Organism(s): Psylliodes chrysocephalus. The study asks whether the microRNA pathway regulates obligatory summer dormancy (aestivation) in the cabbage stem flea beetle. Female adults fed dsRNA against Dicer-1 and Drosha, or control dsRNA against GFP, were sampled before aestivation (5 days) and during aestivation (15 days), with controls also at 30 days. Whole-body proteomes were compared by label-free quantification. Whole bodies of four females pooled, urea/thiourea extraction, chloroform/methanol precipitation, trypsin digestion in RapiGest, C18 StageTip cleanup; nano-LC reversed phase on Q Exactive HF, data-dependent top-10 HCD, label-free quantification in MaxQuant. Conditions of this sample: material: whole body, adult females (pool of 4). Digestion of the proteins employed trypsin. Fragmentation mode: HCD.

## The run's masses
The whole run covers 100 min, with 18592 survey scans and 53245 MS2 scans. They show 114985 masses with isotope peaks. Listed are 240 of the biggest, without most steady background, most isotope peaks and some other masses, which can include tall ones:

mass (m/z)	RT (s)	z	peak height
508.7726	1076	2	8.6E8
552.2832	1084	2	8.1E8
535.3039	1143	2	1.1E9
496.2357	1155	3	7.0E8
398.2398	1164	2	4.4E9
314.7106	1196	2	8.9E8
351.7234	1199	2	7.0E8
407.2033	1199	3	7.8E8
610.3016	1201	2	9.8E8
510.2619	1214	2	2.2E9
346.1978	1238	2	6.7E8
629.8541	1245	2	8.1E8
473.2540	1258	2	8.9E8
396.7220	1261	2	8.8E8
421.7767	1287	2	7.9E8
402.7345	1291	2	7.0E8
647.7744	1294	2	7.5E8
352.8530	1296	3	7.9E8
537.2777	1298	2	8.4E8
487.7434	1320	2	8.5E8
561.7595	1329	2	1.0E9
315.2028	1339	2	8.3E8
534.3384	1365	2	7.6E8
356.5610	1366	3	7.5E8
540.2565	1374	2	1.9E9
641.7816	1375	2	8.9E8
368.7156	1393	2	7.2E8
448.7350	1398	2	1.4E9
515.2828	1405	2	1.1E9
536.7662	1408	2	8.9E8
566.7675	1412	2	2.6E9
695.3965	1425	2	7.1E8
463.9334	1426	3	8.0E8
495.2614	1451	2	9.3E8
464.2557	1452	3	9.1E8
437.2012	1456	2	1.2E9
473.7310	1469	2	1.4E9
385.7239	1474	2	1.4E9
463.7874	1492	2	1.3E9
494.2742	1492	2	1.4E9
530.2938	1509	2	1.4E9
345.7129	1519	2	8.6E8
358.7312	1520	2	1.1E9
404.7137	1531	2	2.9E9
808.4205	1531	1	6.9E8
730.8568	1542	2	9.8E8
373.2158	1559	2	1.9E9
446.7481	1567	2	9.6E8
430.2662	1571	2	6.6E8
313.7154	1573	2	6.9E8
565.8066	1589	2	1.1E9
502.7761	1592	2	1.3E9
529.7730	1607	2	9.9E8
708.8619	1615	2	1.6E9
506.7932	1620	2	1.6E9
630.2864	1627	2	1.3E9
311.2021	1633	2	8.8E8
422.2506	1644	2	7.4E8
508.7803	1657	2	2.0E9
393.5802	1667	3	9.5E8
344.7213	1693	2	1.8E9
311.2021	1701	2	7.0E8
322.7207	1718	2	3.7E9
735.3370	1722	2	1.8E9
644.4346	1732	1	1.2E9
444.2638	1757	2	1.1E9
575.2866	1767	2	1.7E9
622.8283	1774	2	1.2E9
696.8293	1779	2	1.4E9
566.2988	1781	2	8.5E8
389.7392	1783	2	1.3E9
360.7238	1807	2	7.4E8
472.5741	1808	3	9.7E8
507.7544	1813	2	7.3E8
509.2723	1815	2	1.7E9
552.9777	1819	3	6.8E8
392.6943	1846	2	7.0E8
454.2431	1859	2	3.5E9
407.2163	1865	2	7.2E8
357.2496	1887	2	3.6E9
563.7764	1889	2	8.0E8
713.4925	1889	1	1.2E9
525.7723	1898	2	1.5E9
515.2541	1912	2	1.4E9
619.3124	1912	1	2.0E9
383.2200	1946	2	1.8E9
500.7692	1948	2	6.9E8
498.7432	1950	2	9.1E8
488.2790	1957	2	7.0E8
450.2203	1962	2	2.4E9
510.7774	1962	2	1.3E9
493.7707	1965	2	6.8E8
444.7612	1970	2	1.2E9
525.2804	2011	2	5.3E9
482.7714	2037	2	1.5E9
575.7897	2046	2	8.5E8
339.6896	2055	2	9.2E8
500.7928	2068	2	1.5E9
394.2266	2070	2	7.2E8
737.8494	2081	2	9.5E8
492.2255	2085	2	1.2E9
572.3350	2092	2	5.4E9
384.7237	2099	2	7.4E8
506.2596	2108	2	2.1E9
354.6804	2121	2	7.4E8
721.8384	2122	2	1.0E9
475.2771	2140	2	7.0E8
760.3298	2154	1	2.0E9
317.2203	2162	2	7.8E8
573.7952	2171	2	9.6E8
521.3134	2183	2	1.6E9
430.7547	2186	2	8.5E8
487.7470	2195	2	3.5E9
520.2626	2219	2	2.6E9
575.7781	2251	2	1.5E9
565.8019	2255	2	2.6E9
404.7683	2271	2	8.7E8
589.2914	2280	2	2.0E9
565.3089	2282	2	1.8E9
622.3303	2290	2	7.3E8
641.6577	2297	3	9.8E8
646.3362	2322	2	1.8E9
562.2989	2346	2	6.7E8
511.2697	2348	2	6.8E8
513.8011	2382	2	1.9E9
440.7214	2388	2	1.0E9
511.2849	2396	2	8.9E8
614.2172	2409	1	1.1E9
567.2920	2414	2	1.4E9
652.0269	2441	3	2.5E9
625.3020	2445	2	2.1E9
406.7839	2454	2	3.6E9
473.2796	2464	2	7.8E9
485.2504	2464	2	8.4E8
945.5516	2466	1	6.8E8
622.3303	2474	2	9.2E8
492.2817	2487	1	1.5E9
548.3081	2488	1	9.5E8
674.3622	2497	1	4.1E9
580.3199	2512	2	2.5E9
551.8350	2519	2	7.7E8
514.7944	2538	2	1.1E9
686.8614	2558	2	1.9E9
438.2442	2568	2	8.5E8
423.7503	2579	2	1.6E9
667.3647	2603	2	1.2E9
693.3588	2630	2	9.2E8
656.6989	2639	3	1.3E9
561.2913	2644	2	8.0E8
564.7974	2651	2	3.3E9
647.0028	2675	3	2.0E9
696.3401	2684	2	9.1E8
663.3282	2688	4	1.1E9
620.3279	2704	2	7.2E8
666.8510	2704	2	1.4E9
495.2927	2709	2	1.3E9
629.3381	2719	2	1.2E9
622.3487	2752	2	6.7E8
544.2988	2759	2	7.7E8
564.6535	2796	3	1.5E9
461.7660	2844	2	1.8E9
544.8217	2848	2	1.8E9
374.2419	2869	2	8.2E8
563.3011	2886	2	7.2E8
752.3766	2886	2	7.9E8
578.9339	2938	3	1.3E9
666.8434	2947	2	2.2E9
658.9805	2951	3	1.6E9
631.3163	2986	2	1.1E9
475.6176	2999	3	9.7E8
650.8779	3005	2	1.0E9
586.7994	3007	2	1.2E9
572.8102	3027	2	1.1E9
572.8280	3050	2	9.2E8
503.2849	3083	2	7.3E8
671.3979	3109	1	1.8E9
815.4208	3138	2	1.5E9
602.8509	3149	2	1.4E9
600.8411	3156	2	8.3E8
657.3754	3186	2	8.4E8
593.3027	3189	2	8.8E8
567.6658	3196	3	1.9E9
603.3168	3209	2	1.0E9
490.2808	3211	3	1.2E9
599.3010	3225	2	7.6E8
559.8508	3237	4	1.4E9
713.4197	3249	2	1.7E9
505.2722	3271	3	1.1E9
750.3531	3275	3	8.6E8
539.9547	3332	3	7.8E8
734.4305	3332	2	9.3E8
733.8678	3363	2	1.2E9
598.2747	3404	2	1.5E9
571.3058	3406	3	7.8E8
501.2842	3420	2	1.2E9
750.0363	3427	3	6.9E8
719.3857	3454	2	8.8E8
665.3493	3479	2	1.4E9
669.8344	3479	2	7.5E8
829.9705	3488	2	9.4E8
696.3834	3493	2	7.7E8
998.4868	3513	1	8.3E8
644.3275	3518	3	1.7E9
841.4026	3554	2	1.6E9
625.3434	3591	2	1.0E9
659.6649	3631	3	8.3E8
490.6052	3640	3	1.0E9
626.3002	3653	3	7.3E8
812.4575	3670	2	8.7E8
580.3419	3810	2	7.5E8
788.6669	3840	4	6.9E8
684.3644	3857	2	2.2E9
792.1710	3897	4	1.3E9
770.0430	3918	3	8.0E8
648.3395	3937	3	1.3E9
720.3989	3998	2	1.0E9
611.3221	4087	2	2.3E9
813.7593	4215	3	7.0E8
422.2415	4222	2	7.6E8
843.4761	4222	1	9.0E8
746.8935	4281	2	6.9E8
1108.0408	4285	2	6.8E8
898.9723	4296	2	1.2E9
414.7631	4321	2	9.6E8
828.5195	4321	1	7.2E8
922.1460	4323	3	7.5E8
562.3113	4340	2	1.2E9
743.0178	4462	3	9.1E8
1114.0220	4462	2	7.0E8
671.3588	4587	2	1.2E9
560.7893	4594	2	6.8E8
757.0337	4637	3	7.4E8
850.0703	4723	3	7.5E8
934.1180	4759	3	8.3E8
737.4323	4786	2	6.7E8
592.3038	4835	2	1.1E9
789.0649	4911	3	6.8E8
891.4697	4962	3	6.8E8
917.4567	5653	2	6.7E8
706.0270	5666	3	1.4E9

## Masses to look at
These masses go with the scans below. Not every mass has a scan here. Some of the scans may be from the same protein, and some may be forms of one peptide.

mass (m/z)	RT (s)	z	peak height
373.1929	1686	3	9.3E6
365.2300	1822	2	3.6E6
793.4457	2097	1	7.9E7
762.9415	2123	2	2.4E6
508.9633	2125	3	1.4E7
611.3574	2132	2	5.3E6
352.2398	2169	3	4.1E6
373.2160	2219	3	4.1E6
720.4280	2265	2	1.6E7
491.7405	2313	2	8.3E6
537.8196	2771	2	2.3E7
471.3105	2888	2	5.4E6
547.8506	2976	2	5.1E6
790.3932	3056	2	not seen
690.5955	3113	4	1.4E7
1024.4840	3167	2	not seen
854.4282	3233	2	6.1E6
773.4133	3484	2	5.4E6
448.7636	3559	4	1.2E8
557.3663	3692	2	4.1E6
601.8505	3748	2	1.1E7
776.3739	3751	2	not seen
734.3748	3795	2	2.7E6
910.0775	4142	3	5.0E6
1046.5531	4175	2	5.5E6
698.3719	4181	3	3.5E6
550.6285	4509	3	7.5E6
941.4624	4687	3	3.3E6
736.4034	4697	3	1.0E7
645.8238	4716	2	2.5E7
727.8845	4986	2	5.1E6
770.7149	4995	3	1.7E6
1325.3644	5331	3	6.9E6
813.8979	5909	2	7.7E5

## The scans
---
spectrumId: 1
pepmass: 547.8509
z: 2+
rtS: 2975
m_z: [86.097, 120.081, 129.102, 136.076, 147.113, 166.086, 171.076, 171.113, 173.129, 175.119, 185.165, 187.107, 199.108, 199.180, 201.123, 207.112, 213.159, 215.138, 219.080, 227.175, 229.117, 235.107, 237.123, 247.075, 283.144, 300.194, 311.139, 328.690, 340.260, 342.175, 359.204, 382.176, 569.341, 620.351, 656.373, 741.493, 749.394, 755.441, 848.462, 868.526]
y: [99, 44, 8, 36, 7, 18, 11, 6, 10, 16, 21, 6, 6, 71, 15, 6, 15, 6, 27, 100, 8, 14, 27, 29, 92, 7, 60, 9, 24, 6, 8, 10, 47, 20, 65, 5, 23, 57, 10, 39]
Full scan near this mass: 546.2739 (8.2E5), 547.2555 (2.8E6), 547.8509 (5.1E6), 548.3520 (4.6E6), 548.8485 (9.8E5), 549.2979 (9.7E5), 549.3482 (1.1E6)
Hits:
  ILIVSPLPSR (99%)
Protein: UDP-glucuronosyltransferase (PSYICH_LOCUS2902, A0A9P0CH27)
Annotated peaks: 86.10 (immonium L/I) | 175.12 (y1) | 185.17 (internal IV-28) | 187.11 (internal VS) | 199.18 (a2) | 213.16 (internal IV) | 227.18 (b2) | 300.19 (internal IVS) | 328.69 (y6(2+)) | 340.26 (b3) | 342.18 (y3-17) | 359.20 (y3) | 569.34 (y5) | 656.37 (y6) | 755.44 (y7) | 868.53 (y8)

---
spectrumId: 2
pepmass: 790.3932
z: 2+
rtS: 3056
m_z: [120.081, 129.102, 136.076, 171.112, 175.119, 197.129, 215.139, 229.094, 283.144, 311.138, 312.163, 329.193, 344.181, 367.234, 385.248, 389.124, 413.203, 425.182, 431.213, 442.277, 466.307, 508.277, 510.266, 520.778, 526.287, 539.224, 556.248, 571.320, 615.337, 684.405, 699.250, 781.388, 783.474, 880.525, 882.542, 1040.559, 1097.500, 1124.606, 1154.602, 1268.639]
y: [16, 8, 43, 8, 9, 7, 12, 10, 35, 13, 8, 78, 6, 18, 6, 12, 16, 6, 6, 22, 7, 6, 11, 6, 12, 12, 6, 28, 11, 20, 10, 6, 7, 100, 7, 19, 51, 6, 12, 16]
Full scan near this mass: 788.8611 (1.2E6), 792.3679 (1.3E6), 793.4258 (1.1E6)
Hits:
  YFNNC[Carbamidomethyl]PVIEIPGR selected as M+1 (99%)
Protein: RNA helicase (PSYICH_LOCUS7741, A0A9P0CNC9)
Annotated peaks: 120.08 (immonium F) | 136.08 (immonium Y) | 175.12 (y1) | 197.13 (internal PV) | 229.09 (internal NN) | 283.14 (a2) | 311.14 (b2) | 312.16 (y3-17) | 329.19 (y3) | 389.12 (internal NNC[Carbamidomethyl]) | 425.18 (b3) | 442.28 (y4) | 520.78 (y9(2+)) | 539.22 (b4) | 571.32 (y5) | 684.41 (y6) | 699.25 (b5) | 781.39 (p-17(2+)) | 783.47 (y7) | 880.53 (y8) | 1040.56 (y9) | 1154.60 (y10) | 1268.64 (y11)

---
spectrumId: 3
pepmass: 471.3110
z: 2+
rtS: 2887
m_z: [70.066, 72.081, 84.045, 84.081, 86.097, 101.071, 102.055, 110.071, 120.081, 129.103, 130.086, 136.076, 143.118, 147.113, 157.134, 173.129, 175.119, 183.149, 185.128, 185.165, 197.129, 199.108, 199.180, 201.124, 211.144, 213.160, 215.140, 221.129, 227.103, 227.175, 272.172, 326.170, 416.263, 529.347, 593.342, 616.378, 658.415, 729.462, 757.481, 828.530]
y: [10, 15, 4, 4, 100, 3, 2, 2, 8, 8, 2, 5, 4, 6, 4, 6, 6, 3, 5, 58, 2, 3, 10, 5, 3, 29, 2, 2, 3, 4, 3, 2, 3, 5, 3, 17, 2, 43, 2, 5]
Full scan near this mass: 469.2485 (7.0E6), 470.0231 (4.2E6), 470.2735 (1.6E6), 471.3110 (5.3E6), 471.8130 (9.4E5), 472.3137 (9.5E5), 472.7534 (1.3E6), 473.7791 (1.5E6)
Hits:
  IVLSLQLR (99%)
Protein: C2 domain-containing protein (PSYICH_LOCUS788, A0A9P0G3D0)
Annotated peaks: 72.08 (immonium V) | 84.05 (immonium Q-17) | 86.10 (immonium L/I) | 101.07 (immonium Q) | 173.13 (internal LS-28) | 175.12 (y1) | 185.17 (a2) | 201.12 (internal LS) | 213.16 (b2) | 416.26 (y3) | 529.35 (y4) | 616.38 (y5) | 729.46 (y6) | 828.53 (y7)

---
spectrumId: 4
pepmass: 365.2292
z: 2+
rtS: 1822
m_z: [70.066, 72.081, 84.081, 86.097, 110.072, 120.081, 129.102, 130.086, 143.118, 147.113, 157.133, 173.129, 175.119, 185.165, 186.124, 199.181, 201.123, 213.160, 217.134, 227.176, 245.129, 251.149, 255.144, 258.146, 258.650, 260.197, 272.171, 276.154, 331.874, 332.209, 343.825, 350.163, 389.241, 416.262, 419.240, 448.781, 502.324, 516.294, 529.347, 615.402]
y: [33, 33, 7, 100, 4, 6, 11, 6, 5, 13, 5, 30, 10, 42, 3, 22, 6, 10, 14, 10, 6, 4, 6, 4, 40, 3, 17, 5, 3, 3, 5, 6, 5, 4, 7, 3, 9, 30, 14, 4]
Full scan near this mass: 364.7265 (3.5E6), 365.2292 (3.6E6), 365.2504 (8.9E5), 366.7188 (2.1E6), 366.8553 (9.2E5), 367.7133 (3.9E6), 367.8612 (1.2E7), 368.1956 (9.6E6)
Hits: unknown

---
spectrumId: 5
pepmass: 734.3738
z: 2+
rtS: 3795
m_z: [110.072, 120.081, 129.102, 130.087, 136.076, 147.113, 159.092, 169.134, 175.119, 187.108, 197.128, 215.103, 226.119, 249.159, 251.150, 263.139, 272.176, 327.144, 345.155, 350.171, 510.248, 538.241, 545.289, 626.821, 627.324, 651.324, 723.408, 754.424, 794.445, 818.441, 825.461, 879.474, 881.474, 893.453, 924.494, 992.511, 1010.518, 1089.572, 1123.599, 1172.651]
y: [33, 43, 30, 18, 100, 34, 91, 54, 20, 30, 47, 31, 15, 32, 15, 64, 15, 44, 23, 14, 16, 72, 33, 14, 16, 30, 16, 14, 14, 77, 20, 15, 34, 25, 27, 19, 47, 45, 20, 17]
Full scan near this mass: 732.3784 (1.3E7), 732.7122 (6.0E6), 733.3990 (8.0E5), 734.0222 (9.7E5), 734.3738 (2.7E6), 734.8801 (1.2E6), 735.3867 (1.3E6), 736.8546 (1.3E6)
Hits:
  GTWLESASTFLQK (90%)
Protein: RING finger protein 17 (PSYICH_LOCUS13284, A0A9P0D9P1)
Annotated peaks: 120.08 (immonium F) | 129.10 (y1-18) | 130.09 (y1-17) | 147.11 (y1) | 159.09 (immonium W) | 327.14 (b3-18) | 345.16 (b3) | 723.41 (y6) | 794.45 (y7) | 881.47 (y8) | 992.51 (y9-18) | 1010.52 (y9) | 1123.60 (y10)

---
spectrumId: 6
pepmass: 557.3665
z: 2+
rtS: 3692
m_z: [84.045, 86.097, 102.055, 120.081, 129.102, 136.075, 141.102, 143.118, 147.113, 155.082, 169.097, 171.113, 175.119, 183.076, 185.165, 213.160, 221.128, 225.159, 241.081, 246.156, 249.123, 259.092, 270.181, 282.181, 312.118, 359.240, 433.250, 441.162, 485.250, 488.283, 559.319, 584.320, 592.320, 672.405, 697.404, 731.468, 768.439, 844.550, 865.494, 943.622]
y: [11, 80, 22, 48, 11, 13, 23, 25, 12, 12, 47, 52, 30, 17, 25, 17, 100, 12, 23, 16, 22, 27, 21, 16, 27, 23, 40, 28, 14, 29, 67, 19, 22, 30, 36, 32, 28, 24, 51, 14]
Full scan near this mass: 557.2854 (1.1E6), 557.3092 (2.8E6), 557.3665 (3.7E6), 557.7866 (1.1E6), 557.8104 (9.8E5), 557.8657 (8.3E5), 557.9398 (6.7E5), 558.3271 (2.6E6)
Hits:
  VAVLSLTGIIK (90%)
Protein: tubulin-glutamate carboxypeptidase (PSYICH_LOCUS14026, A0A9P0DCF6)
Annotated peaks: 86.10 (immonium L/I) | 129.10 (y1-18) | 143.12 (a2) | 147.11 (y1) | 171.11 (b2) | 270.18 (b3) | 731.47 (y7) | 844.55 (y8) | 943.62 (y9)
Apparently also in the isolation window: TFPALVYFR, 2+, precursor 557.31. Ions: 175.12 (y1) | 249.12 (b2) | 485.25 (y3) | 584.32 (y4) | 697.40 (y5) | 768.44 (y6) | 865.49 (y7)

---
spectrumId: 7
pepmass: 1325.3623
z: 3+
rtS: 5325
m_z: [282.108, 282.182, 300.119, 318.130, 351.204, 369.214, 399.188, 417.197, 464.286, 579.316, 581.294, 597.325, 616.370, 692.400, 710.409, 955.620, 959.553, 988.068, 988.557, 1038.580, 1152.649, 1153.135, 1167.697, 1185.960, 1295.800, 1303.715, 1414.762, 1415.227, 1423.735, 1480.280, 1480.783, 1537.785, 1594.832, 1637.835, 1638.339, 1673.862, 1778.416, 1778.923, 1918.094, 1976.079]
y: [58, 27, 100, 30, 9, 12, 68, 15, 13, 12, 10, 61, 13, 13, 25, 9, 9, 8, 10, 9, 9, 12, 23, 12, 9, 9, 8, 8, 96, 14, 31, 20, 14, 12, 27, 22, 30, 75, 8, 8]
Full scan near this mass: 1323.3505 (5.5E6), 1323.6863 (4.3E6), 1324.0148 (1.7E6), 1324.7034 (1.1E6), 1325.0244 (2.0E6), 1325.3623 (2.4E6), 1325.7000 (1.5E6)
Hits:
  DTTVPIASIDIPSGWDVETGPPEDAIKPDLLISLTAPK selected as M+2 (90%)
Protein: NAD(P)H-hydrate epimerase (PSYICH_LOCUS5399, A0A9P0CRE9)
Annotated peaks: 282.18 (internal PIA) | 300.12 (b3-18) | 318.13 (b3) | 369.21 (internal PIAS) | 399.19 (b4-18) | 417.20 (b4) | 597.33 (internal PIASID) | 616.37 (y6) | 955.62 (y9) | 959.55 (y18(2+)) | 988.07 (y19(2+)) | 1038.58 (y20(2+)) | 1152.65 (y22(2+)) | 1167.70 (y11) | 1295.80 (y12) | 1414.76 (y27-18(2+)) | 1415.23 (y27-17(2+)) | 1423.74 (y27(2+)) | 1480.28 (y28(2+)) | 1480.78 (y28(2+)+i) | 1537.79 (y29(2+)) | 1637.84 (y31(2+)) | 1638.34 (y31(2+)+i) | 1778.42 (y34(2+)) | 1778.92 (b34(2+)) | 1918.09 (y18)

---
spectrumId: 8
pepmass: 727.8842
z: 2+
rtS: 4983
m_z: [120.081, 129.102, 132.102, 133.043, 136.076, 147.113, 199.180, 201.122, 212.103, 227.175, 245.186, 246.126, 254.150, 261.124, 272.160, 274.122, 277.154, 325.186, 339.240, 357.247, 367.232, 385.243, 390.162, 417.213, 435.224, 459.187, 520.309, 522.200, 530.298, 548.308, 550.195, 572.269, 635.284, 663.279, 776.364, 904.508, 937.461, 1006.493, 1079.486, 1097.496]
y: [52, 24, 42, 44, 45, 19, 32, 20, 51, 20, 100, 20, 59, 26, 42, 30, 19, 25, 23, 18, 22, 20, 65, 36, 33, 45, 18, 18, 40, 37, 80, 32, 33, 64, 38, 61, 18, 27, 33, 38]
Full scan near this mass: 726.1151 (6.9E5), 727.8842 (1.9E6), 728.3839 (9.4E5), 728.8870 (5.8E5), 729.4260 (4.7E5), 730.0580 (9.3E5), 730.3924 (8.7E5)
Hits:
  IGTIYPYEC[Carbamidomethyl]III (99%)
Protein: EGF-like domain-containing protein (PSYICH_LOCUS1219, A0A9P0CE43)
Annotated peaks: 132.10 (y1) | 133.04 (immonium C(cam)) | 136.08 (immonium Y) | 227.18 (y2-18) | 245.19 (y2) | 254.15 (b3-18) | 272.16 (b3) | 357.25 (a4) | 367.23 (b4-18) | 385.24 (b4) | 435.22 (internal GTIY) | 520.31 (a5) | 530.30 (b5-18) | 548.31 (b5) | 550.20 (internal PYEC[Carbamidomethyl]) | 663.28 (internal PYEC[Carbamidomethyl]I) | 776.36 (internal PYEC[Carbamidomethyl]II) | 937.46 (b8) | 1079.49 (b9-18) | 1097.50 (b9)

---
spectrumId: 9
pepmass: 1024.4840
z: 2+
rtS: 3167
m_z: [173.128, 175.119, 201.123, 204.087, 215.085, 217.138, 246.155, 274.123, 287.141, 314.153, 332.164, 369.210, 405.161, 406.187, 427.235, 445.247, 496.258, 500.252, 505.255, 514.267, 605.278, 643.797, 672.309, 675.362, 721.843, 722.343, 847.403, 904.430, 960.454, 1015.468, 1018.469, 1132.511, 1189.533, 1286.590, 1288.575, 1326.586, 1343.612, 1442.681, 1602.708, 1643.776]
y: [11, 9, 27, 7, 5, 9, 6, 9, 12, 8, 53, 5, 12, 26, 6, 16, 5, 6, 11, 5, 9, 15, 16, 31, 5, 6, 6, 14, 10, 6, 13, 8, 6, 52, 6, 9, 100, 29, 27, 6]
Hits:
  SIMIC[Carbamidomethyl]VGPGNNGGDGLVC[Carbamidomethyl]AR selected as M+1 (99%)
Protein: NAD(P)H-hydrate epimerase (PSYICH_LOCUS5399, A0A9P0CRE9)
Annotated peaks: 173.13 (a2) | 175.12 (y1) | 201.12 (b2) | 246.16 (y2) | 274.12 (internal IC[Carbamidomethyl]) | 314.15 (b3-18) | 332.16 (b3) | 405.16 (internal MIC[Carbamidomethyl]) | 406.19 (y3) | 427.24 (b4-18) | 445.25 (b4) | 505.26 (y4) | 605.28 (b5) | 643.80 (y13(2+)) | 672.31 (y14(2+)) | 675.36 (y6) | 721.84 (y15(2+)) | 722.34 (y15(2+)+i) | 847.40 (y8) | 904.43 (y9) | 1015.47 (p-17(2+)) | 1018.47 (y10) | 1132.51 (y11) | 1189.53 (y12) | 1286.59 (y13) | 1326.59 (y14-17) | 1343.61 (y14) | 1442.68 (y15) | 1602.71 (y16)

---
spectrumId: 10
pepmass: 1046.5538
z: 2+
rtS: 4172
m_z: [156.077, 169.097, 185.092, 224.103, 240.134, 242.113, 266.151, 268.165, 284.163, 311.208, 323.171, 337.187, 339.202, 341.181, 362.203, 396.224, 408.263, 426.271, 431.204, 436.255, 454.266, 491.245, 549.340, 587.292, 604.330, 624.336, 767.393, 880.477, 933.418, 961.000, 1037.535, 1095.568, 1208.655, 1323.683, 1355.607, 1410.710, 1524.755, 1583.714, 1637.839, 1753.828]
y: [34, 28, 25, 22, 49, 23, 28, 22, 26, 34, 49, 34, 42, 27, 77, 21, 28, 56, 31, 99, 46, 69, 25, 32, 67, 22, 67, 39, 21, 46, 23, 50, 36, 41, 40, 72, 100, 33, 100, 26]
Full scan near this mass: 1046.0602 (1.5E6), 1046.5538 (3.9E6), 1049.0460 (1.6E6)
Hits:
  IGPSVLNSDLSQLYLESQK selected as M+1 (99%)
Protein: Ribulose-phosphate 3-epimerase (PSYICH_LOCUS12911, A0A9P0D7Z8)
Annotated peaks: 185.09 (internal PS) | 224.10 (internal GPS-18) | 242.11 (internal GPS) | 268.17 (b3) | 337.19 (b4-18) | 341.18 (internal GPSV) | 362.20 (y3) | 426.27 (a5) | 436.26 (b5-18) | 454.27 (b5) | 491.25 (y4) | 549.34 (b6-18) | 604.33 (y5) | 767.39 (y6) | 880.48 (y7) | 961.00 (y17(2+)) | 1037.54 (p-17(2+)) | 1095.57 (y9) | 1208.66 (y10) | 1323.68 (y11) | 1410.71 (y12) | 1524.76 (y13) | 1637.84 (y14)

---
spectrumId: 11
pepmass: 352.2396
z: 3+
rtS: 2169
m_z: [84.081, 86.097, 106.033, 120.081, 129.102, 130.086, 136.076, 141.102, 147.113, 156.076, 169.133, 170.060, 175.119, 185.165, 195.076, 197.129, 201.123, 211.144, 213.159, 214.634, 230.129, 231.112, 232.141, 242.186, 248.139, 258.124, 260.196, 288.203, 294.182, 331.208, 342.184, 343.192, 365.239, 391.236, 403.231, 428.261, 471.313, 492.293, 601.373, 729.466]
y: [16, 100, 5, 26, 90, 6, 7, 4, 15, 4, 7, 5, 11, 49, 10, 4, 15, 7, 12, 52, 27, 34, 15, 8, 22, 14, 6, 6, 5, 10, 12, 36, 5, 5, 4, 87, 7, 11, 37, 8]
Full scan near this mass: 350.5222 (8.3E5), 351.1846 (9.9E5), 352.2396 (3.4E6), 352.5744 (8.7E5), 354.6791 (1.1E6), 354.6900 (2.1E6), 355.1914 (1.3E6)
Hits:
  LVLKPLMIK (99%)
Protein: C2 domain-containing protein (PSYICH_LOCUS788, A0A9P0G3D0)
Annotated peaks: 84.08 (immonium K-17) | 86.10 (immonium L/I) | 129.10 (y1-18) | 130.09 (y1-17) | 147.11 (y1) | 185.17 (a2) | 213.16 (b2) | 242.19 (y2-18) | 260.20 (y2) | 342.18 (internal PLM) | 365.24 (y6(2+)) | 391.24 (y3) | 471.31 (y8(2+)) | 601.37 (y5) | 729.47 (y6)

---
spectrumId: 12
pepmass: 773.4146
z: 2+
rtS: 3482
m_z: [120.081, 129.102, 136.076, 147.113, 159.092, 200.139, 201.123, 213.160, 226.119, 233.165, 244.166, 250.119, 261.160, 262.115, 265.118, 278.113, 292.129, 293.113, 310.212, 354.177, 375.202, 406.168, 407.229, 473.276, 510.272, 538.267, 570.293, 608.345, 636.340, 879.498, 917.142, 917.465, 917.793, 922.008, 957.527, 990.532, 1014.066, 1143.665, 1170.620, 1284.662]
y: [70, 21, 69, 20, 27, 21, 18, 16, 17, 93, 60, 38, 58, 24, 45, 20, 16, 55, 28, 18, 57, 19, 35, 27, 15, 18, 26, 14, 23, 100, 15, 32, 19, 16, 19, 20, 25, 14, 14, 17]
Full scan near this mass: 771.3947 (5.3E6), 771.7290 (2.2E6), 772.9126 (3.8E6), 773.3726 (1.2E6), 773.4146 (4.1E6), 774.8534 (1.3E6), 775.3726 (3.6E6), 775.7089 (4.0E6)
Hits:
  LFNYQPIVYYPK selected as M+1 (99%)
Protein: NAD(P)H-hydrate epimerase (PSYICH_LOCUS5399, A0A9P0CRE9)
Annotated peaks: 120.08 (immonium F) | 129.10 (y1-18) | 136.08 (immonium Y) | 147.11 (y1) | 213.16 (internal IV) | 226.12 (internal QP) | 233.17 (a2) | 244.17 (y2) | 250.12 (internal NY-28) | 261.16 (b2) | 278.11 (internal NY) | 292.13 (internal YQ) | 310.21 (internal PIV) | 375.20 (b3) | 407.23 (y3) | 473.28 (internal PIVY) | 510.27 (a4) | 538.27 (b4) | 570.29 (y4) | 636.34 (internal PIVYY) | 879.50 (y7) | 957.53 (b8-18) | 990.53 (y8-17) | 1170.62 (y9) | 1284.66 (y10)

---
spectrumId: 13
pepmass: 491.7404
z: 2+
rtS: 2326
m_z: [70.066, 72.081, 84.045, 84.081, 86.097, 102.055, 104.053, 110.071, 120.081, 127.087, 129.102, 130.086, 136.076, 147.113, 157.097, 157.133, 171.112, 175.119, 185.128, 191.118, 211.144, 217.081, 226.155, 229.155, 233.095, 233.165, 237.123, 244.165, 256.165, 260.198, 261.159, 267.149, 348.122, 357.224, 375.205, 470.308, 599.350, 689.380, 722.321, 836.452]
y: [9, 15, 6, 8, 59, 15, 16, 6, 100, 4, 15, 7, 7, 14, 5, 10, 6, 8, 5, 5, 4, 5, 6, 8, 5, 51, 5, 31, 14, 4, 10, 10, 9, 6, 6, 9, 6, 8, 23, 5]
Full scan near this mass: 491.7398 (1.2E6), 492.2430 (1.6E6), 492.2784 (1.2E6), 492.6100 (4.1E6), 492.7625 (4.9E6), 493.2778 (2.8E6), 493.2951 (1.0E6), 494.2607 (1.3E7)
Hits:
  FLSEMMPK (98%)
Protein: Ribulose-phosphate 3-epimerase (PSYICH_LOCUS12911, A0A9P0D7Z8)
Annotated peaks: 70.07 (immonium P) | 84.05 (immonium E-18) | 84.08 (immonium K-17) | 86.10 (immonium L/I) | 102.06 (immonium E) | 104.05 (immonium M) | 120.08 (immonium F) | 129.10 (y1-18) | 130.09 (y1-17) | 147.11 (y1) | 217.08 (internal SE) | 226.16 (y2-18) | 233.17 (a2) | 244.17 (y2) | 261.16 (b2) | 348.12 (internal SEM) | 375.21 (y3) | 722.32 (y6)

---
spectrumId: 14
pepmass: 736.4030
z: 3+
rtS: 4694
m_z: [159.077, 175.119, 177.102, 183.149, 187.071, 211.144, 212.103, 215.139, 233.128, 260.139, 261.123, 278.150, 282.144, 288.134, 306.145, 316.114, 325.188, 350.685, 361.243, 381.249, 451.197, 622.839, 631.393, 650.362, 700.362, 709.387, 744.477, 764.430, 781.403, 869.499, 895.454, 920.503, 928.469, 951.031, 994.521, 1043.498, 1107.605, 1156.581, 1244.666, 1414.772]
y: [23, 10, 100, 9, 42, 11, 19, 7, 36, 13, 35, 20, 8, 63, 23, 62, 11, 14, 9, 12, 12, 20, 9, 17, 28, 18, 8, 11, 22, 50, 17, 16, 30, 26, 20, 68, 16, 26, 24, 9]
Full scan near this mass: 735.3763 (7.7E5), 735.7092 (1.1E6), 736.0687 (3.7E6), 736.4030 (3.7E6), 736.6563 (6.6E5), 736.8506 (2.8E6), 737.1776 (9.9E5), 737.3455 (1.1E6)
Hits: not identified

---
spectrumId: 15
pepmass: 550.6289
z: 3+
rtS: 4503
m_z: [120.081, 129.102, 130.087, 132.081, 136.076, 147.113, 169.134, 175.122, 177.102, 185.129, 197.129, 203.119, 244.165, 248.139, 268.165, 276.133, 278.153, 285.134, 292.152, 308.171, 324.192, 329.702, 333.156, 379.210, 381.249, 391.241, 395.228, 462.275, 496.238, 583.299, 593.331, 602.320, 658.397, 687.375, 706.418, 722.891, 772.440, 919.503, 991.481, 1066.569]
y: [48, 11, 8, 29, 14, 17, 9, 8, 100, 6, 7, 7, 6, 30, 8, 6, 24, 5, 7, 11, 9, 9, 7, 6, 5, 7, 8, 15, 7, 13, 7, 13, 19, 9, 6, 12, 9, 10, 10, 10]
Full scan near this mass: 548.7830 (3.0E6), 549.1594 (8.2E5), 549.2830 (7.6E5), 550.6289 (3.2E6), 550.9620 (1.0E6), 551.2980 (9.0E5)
Hits:
  QKSVEAKDLMQIMK selected as M+1 (25%)
  other (75%)
Annotated peaks: 120.08 (b2-18(2+)) | 129.10 (y1-18) | 130.09 (y1-17) | 147.11 (y1) | 278.15 (y2) | 391.24 (y3)

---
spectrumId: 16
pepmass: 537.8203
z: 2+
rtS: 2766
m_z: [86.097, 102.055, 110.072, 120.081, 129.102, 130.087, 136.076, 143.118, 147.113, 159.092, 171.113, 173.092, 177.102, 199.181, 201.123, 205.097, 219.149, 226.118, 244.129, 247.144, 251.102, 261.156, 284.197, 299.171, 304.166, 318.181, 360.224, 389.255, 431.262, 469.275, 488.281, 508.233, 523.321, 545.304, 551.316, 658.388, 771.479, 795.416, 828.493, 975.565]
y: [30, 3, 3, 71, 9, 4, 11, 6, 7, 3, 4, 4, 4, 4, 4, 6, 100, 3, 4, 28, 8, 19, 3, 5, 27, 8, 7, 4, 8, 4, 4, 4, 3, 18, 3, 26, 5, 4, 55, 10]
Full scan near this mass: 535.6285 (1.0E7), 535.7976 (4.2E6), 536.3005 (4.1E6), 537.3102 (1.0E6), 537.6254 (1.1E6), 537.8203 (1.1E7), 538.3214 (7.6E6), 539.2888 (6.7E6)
Hits:
  VFGLLNAVNK (99%)
Protein: aralkylamine N-acetyltransferase (PSYICH_LOCUS11427, A0A9P0CZ93)
Annotated peaks: 86.10 (immonium L/I) | 120.08 (immonium F) | 129.10 (y1-18) | 130.09 (y1-17) | 143.12 (internal GL-28) | 147.11 (y1) | 171.11 (internal GL) | 177.10 (internal FG-28) | 205.10 (internal FG) | 219.15 (a2) | 244.13 (y2-17) | 247.14 (b2) | 261.16 (y2) | 284.20 (internal GLL) | 299.17 (internal LNA) | 304.17 (b3) | 318.18 (internal FGL) | 360.22 (y3) | 431.26 (y4) | 488.28 (y9(2+)) | 545.30 (y5) | 658.39 (y6) | 771.48 (y7) | 828.49 (y8) | 975.57 (y9)

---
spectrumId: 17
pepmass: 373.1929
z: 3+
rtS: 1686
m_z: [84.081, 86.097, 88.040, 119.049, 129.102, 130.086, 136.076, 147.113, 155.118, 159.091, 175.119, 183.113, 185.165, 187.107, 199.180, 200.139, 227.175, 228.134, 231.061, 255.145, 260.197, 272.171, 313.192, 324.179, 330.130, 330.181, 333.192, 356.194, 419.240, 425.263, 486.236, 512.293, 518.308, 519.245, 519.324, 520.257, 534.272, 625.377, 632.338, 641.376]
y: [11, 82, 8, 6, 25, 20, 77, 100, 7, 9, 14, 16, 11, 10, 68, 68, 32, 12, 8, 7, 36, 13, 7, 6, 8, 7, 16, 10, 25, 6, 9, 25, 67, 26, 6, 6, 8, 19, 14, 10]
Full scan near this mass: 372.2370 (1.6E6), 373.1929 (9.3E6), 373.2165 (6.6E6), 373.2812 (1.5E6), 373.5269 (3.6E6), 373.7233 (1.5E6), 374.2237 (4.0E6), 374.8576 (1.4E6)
Hits:
  YDDVISHLR (99%)
Protein: aralkylamine N-acetyltransferase (PSYICH_LOCUS11427, A0A9P0CZ93)
Annotated peaks: 86.10 (immonium L/I) | 88.04 (immonium D) | 136.08 (immonium Y) | 175.12 (y1) | 313.19 (y5(2+)) | 330.13 (internal DDV) | 425.26 (y3) | 512.29 (y4) | 625.38 (y5)

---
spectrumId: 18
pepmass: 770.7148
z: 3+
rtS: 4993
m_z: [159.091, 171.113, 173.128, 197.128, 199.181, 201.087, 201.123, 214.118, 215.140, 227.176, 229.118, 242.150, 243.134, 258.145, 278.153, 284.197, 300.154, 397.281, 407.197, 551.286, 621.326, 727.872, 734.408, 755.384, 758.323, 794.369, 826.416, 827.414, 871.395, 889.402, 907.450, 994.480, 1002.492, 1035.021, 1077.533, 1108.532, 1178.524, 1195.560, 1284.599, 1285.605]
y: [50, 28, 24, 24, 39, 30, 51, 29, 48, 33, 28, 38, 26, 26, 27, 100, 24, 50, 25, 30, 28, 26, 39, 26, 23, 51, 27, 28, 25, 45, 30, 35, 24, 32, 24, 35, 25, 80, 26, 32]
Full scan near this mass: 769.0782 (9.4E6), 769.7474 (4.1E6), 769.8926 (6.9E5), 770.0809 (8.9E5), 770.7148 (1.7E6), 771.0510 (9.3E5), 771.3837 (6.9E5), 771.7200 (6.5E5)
Hits:
  WEDFPTILISNSLNEFQEK (90%)
Protein: Fibronectin type-III domain-containing protein (PSYICH_LOCUS11247, A0A9P0D645)
Annotated peaks: 159.09 (immonium W) | 258.15 (y2-18) | 551.29 (y4) | 758.32 (b6-18) | 794.37 (y6) | 871.40 (b7-18) | 889.40 (b7) | 907.45 (y7) | 994.48 (y8) | 1002.49 (b8) | 1108.53 (y9) | 1178.52 (y10-17) | 1195.56 (y10)

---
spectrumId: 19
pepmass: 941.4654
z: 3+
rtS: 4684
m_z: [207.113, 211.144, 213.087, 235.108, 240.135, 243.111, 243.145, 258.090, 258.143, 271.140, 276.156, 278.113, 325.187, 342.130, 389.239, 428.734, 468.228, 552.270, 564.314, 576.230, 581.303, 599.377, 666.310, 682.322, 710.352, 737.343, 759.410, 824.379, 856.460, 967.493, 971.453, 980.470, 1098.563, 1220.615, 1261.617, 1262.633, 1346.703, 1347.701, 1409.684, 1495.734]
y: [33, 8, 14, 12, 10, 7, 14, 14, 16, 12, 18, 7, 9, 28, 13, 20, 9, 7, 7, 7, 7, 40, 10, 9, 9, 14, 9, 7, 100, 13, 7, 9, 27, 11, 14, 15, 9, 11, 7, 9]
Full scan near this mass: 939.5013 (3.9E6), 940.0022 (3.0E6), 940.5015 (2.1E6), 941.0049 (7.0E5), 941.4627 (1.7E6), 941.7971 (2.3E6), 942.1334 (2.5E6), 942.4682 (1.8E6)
Hits:
  SFPDEPLNASVGLSFYNQPC[Carbamidomethyl]PLLEK (90%)
Protein: aralkylamine N-acetyltransferase (PSYICH_LOCUS11427, A0A9P0CZ93)
Annotated peaks: 207.11 (a2) | 211.14 (internal PL) | 213.09 (internal PD) | 235.11 (b2) | 243.11 (internal NQ) | 258.09 (internal PC[Carbamidomethyl]) | 258.14 (y2-18) | 276.16 (y2) | 278.11 (internal YN) | 325.19 (internal PLN) | 342.13 (internal PDE) | 389.24 (y3) | 428.73 (y7(2+)) | 468.23 (internal PC[Carbamidomethyl]PL) | 552.27 (internal PDEPL) | 576.23 (b5) | 599.38 (y5) | 666.31 (internal PDEPLN) | 710.35 (internal PC[Carbamidomethyl]PLLE) | 759.41 (y6) | 856.46 (y7) | 967.49 (y8-17) | 971.45 (b9) | 1098.56 (y9) | 1261.62 (y10) | 1495.73 (y12)

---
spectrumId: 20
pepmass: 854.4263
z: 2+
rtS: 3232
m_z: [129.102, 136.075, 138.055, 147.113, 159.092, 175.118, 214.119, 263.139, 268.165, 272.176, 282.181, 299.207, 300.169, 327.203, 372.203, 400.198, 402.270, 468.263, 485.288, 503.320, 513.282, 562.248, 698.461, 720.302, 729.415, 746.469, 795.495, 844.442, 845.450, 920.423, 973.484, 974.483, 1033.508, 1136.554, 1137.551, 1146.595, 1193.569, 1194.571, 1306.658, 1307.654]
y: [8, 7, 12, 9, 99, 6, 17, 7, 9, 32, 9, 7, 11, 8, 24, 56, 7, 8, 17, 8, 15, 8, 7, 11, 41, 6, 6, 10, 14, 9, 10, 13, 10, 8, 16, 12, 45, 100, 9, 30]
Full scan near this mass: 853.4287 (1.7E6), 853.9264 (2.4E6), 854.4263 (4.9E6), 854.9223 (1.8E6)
Hits:
  SDPYVILTVGAQEC[Carbamidomethyl]R (90%)
Protein: C2 domain-containing protein (PSYICH_LOCUS788, A0A9P0G3D0)
Annotated peaks: 136.08 (immonium Y) | 175.12 (y1) | 562.25 (b5) | 720.30 (y6) | 920.42 (y8) | 1033.51 (y9) | 1146.60 (y10)

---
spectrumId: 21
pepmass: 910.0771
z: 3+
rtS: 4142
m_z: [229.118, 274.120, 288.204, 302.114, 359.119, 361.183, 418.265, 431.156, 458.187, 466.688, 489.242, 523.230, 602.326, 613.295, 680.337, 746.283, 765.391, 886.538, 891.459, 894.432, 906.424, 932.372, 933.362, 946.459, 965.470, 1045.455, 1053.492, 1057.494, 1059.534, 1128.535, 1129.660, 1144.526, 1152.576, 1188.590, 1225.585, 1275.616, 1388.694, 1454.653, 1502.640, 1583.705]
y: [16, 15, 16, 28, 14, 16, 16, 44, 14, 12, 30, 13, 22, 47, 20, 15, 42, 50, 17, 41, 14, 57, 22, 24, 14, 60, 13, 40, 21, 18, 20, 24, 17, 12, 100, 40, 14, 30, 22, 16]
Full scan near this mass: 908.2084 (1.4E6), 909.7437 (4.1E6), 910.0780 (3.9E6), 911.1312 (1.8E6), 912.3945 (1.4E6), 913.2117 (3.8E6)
Hits: no peptide assigned

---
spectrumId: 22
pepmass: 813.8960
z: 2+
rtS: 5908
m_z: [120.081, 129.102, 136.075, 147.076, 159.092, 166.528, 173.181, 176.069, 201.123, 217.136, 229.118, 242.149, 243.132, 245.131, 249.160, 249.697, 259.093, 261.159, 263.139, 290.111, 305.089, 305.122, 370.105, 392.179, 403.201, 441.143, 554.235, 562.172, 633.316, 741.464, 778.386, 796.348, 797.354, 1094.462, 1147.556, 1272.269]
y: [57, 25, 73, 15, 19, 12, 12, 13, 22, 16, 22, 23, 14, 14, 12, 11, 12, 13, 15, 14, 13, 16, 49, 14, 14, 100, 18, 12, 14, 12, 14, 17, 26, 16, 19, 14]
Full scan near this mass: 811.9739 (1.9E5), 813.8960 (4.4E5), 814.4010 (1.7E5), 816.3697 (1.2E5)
Hits: unknown

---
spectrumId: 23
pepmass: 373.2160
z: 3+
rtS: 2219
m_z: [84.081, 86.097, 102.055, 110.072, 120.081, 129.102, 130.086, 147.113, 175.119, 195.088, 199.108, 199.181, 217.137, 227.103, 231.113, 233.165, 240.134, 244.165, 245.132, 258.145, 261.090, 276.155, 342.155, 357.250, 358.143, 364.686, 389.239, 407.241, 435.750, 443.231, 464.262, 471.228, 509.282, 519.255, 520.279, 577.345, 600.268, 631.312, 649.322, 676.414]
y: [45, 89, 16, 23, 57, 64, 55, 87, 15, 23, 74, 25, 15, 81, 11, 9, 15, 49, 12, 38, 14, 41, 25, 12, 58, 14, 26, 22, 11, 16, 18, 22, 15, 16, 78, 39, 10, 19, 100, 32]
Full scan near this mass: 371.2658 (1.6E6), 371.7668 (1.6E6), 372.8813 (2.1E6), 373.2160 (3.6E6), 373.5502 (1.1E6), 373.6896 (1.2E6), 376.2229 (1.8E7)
Hits:
  VFGHVLAAFR selected as M+1 (99%)
Protein: Arrestin C-terminal-like domain-containing protein (PSYICH_LOCUS14119, A0A9P0GI67)
Annotated peaks: 86.10 (immonium L/I) | 110.07 (immonium H) | 120.08 (immonium F) | 175.12 (y1) | 342.16 (internal FGH) | 407.24 (y7(2+)) | 435.75 (y8(2+)) | 464.26 (y4) | 509.28 (y9(2+)) | 577.35 (y5) | 676.41 (y6)

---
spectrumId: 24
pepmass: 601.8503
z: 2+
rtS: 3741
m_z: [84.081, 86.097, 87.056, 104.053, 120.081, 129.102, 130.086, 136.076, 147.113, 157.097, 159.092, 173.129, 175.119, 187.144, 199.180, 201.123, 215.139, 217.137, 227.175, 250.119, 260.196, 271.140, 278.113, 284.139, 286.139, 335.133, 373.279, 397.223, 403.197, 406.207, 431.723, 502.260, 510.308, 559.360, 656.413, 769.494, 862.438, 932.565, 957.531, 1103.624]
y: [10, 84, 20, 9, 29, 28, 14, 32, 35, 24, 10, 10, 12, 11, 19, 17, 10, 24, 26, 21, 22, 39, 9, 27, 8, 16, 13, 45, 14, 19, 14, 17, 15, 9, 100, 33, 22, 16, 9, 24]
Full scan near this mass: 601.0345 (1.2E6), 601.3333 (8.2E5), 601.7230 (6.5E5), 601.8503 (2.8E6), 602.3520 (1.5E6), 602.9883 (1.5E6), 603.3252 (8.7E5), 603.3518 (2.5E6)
Hits:
  VGNYLPWIIK (99%)
Protein: Phenoloxidase-activating factor 2 (PSYICH_LOCUS4323, A0A9P0CNX7)
Annotated peaks: 84.08 (immonium K-17) | 86.10 (immonium L/I) | 87.06 (immonium N) | 129.10 (a2) | 130.09 (y1-17) | 136.08 (immonium Y) | 147.11 (y1) | 157.10 (b2) | 159.09 (immonium W) | 199.18 (internal II-28) | 227.18 (internal II) | 250.12 (internal NY-28) | 260.20 (y2) | 271.14 (b3) | 278.11 (internal NY) | 284.14 (internal PW) | 335.13 (internal GNY) | 373.28 (y3) | 397.22 (internal LPW) | 510.31 (internal LPWI) | 559.36 (y4) | 656.41 (y5) | 769.49 (y6) | 932.57 (y7) | 1103.62 (y9)

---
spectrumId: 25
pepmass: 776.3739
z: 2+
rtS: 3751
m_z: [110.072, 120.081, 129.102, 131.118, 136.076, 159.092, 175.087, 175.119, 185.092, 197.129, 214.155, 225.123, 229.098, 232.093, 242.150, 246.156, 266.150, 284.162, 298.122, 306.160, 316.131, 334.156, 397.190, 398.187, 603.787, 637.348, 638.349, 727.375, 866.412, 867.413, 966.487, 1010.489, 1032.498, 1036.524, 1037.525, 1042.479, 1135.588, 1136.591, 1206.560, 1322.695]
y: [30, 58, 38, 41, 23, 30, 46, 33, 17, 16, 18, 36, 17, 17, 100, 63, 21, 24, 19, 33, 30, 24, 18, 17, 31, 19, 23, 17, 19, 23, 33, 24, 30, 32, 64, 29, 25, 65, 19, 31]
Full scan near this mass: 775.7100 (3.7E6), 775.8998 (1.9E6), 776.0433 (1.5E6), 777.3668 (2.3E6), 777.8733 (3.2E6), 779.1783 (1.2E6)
Hits: no confident match

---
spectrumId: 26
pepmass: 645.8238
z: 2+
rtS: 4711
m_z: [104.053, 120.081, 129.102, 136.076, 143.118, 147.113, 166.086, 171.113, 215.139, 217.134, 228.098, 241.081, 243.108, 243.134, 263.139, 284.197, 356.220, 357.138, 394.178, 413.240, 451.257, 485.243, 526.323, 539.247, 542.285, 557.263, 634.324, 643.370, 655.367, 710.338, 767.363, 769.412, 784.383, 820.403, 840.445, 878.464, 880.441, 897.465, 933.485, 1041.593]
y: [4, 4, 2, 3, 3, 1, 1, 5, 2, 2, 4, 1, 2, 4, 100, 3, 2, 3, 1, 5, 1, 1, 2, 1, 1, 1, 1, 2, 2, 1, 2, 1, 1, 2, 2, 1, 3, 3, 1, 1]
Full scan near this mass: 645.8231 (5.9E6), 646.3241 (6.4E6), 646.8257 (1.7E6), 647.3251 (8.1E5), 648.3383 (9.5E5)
Hits: no reliable match

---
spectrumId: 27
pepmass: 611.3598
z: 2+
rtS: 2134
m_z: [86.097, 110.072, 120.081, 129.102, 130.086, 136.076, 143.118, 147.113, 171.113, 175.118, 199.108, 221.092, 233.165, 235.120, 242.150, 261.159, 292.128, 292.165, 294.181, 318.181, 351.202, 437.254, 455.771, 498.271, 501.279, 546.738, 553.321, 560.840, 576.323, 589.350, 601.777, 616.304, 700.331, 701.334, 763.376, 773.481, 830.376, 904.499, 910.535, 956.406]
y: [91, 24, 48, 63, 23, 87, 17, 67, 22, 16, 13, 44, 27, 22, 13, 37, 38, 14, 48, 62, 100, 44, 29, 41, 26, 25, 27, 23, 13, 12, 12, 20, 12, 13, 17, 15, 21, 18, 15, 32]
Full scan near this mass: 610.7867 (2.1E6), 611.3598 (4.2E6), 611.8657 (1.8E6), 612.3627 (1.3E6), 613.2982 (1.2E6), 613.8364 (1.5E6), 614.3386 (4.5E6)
Hits:
  TPLHELALSIK (90%)
Protein: RNA helicase (PSYICH_LOCUS7741, A0A9P0CNC9)
Annotated peaks: 86.10 (immonium L/I) | 110.07 (immonium H) | 129.10 (y1-18) | 130.09 (y1-17) | 147.11 (y1) | 171.11 (a2) | 199.11 (b2) | 294.18 (b3-18) | 455.77 (y8(2+)) | 560.84 (y10(2+)) | 773.48 (y7) | 910.54 (y8)

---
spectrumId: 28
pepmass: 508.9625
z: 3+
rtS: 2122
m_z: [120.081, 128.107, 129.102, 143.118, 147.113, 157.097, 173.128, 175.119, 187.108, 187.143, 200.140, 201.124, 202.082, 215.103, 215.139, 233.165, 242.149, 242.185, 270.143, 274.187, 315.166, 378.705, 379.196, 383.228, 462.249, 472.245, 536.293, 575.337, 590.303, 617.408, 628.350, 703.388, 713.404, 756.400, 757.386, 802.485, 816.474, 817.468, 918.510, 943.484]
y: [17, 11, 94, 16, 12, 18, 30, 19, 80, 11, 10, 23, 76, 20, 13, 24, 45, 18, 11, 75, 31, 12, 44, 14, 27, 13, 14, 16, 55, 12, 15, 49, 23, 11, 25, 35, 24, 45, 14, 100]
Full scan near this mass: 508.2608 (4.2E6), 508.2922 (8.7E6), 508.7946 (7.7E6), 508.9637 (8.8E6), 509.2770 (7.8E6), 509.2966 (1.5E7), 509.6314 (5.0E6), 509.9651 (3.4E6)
Hits:
  VGLALKPGTGIEDVR (99%)
Protein: Ribulose-phosphate 3-epimerase (PSYICH_LOCUS12911, A0A9P0D7Z8)
Annotated peaks: 129.10 (a2) | 157.10 (b2) | 175.12 (y1) | 242.15 (internal GLA) | 242.19 (a3) | 274.19 (y2) | 472.25 (y9(2+)) | 536.29 (y10(2+)) | 628.35 (y12(2+)) | 713.40 (y14(2+)) | 943.48 (y9)

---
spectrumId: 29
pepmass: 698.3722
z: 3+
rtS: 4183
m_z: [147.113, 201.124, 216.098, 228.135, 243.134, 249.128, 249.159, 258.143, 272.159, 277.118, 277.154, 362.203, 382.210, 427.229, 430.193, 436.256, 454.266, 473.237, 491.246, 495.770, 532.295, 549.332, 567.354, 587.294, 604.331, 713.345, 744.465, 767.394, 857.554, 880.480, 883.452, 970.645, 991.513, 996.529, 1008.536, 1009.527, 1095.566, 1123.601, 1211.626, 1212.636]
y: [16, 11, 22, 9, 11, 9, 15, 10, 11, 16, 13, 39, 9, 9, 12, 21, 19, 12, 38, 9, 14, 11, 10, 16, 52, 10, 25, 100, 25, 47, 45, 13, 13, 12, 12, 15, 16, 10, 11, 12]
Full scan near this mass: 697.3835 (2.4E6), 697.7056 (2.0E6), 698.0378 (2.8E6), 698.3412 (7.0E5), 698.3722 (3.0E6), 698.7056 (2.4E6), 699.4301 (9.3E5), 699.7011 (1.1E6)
Hits:
  IGPSVLNSDLSQLYLESQK selected as M+2 (99%)
Protein: Ribulose-phosphate 3-epimerase (PSYICH_LOCUS12911, A0A9P0D7Z8)
Annotated peaks: 147.11 (y1) | 201.12 (internal LS) | 216.10 (internal SQ) | 228.14 (internal LN) | 243.13 (internal LE) | 249.16 (internal LY-28) | 258.14 (y2-17) | 277.15 (internal LY) | 362.20 (y3) | 430.19 (internal LNSD) | 436.26 (b5-18) | 454.27 (b5) | 473.24 (y4-18) | 491.25 (y4) | 495.77 (y8-18(2+)) | 567.35 (b6) | 604.33 (y5) | 767.39 (y6) | 880.48 (y7) | 883.45 (b9) | 991.51 (y8-17) | 996.53 (b10) | 1008.54 (y8) | 1095.57 (y9) | 1211.63 (b12) | 1212.64 (b12+i)

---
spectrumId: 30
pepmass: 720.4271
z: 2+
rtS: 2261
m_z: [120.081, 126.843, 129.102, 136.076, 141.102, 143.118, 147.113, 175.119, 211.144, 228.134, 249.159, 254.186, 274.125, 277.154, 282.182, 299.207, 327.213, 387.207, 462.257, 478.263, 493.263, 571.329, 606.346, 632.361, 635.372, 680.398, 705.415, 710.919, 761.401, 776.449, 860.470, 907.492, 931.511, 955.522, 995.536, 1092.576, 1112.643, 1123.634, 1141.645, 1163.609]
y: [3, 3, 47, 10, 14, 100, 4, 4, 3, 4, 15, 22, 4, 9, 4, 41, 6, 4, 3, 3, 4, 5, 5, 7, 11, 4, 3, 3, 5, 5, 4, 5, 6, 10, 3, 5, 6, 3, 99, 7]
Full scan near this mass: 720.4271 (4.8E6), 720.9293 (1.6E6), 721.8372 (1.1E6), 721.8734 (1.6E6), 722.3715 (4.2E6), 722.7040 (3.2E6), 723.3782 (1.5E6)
Hits: unknown

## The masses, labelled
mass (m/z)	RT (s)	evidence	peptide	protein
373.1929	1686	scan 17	YDDVISHLR	aralkylamine N-acetyltransferase (A0A9P0CZ93)
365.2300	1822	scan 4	unknown	-
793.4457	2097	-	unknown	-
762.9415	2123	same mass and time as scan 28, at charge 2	VGLALKPGTGIEDVR	Ribulose-phosphate 3-epimerase (A0A9P0D7Z8)
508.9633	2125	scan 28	VGLALKPGTGIEDVR	Ribulose-phosphate 3-epimerase (A0A9P0D7Z8)
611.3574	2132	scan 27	TPLHELALSIK	RNA helicase (A0A9P0CNC9)
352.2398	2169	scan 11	LVLKPLMIK	C2 domain-containing protein (A0A9P0G3D0)
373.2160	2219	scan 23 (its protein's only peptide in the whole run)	VFGHVLAAFR selected as M+1	Arrestin C-terminal-like domain-containing protein (A0A9P0GI67) (rests on one peptide)
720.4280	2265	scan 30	unknown	-
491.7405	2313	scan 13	FLSEMMPK	Ribulose-phosphate 3-epimerase (A0A9P0D7Z8)
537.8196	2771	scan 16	VFGLLNAVNK	aralkylamine N-acetyltransferase (A0A9P0CZ93)
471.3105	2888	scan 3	IVLSLQLR	C2 domain-containing protein (A0A9P0G3D0)
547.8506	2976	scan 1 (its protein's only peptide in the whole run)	ILIVSPLPSR	UDP-glucuronosyltransferase (A0A9P0CH27) (rests on one peptide)
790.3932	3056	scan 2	YFNNC[Carbamidomethyl]PVIEIPGR selected as M+1	RNA helicase (A0A9P0CNC9)
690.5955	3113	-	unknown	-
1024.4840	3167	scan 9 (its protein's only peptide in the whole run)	SIMIC[Carbamidomethyl]VGPGNNGGDGLVC[Carbamidomethyl]AR selected as M+1	NAD(P)H-hydrate epimerase (A0A9P0CRE9) (rests on one peptide)
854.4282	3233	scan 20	SDPYVILTVGAQEC[Carbamidomethyl]R	C2 domain-containing protein (A0A9P0G3D0)
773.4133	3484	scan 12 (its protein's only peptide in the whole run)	LFNYQPIVYYPK selected as M+1	NAD(P)H-hydrate epimerase (A0A9P0CRE9) (rests on one peptide)
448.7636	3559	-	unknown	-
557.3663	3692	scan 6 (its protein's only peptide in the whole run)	VAVLSLTGIIK	tubulin-glutamate carboxypeptidase (A0A9P0DCF6) (rests on one peptide)
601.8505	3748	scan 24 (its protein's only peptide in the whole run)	VGNYLPWIIK	Phenoloxidase-activating factor 2 (A0A9P0CNX7) (rests on one peptide)
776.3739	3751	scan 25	unknown	-
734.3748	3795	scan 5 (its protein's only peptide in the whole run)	GTWLESASTFLQK	RING finger protein 17 (A0A9P0D9P1) (rests on one peptide)
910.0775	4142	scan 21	unknown	-
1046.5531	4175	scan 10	IGPSVLNSDLSQLYLESQK selected as M+1	Ribulose-phosphate 3-epimerase (A0A9P0D7Z8)
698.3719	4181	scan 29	IGPSVLNSDLSQLYLESQK selected as M+2	Ribulose-phosphate 3-epimerase (A0A9P0D7Z8)
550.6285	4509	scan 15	QKSVEAKDLMQIMK selected as M+1 (only a guess)	-
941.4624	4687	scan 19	SFPDEPLNASVGLSFYNQPC[Carbamidomethyl]PLLEK	aralkylamine N-acetyltransferase (A0A9P0CZ93)
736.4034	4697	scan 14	unknown	-
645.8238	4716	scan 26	unknown	-
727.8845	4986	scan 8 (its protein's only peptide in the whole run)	IGTIYPYEC[Carbamidomethyl]III	EGF-like domain-containing protein (A0A9P0CE43) (rests on one peptide)
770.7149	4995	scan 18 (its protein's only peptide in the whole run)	WEDFPTILISNSLNEFQEK	Fibronectin type-III domain-containing protein (A0A9P0D645) (rests on one peptide)
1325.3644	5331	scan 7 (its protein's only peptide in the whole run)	DTTVPIASIDIPSGWDVETGPPEDAIKPDLLISLTAPK selected as M+2	NAD(P)H-hydrate epimerase (A0A9P0CRE9) (rests on one peptide)
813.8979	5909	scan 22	unknown	-

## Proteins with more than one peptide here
- Scans 2 and 27: 2 peptides of RNA helicase (PSYICH_LOCUS7741, A0A9P0CNC9). These scans cover residues 547-559 and 797-807 of its 1244 residues.
- Scans 3, 11 and 20: 3 peptides of C2 domain-containing protein (PSYICH_LOCUS788, A0A9P0G3D0). These scans cover residues 217-225, 318-332 and 547-554 of its 810 residues.
- Scans 7, 9 and 12: 3 peptides of NAD(P)H-hydrate epimerase (PSYICH_LOCUS5399, A0A9P0CRE9). These scans cover residues 74-93, 97-108 and 172-209 of its 258 residues.
- Scans 10, 13, 28 and 29: 3 peptides of Ribulose-phosphate 3-epimerase (PSYICH_LOCUS12911, A0A9P0D7Z8). These scans cover residues 61-79, 169-183 and 206-213 of its 280 residues.
- Scans 16, 17 and 19: 3 peptides of aralkylamine N-acetyltransferase (PSYICH_LOCUS11427, A0A9P0CZ93). These scans cover residues 17-25, 27-51 and 105-114 of its 225 residues.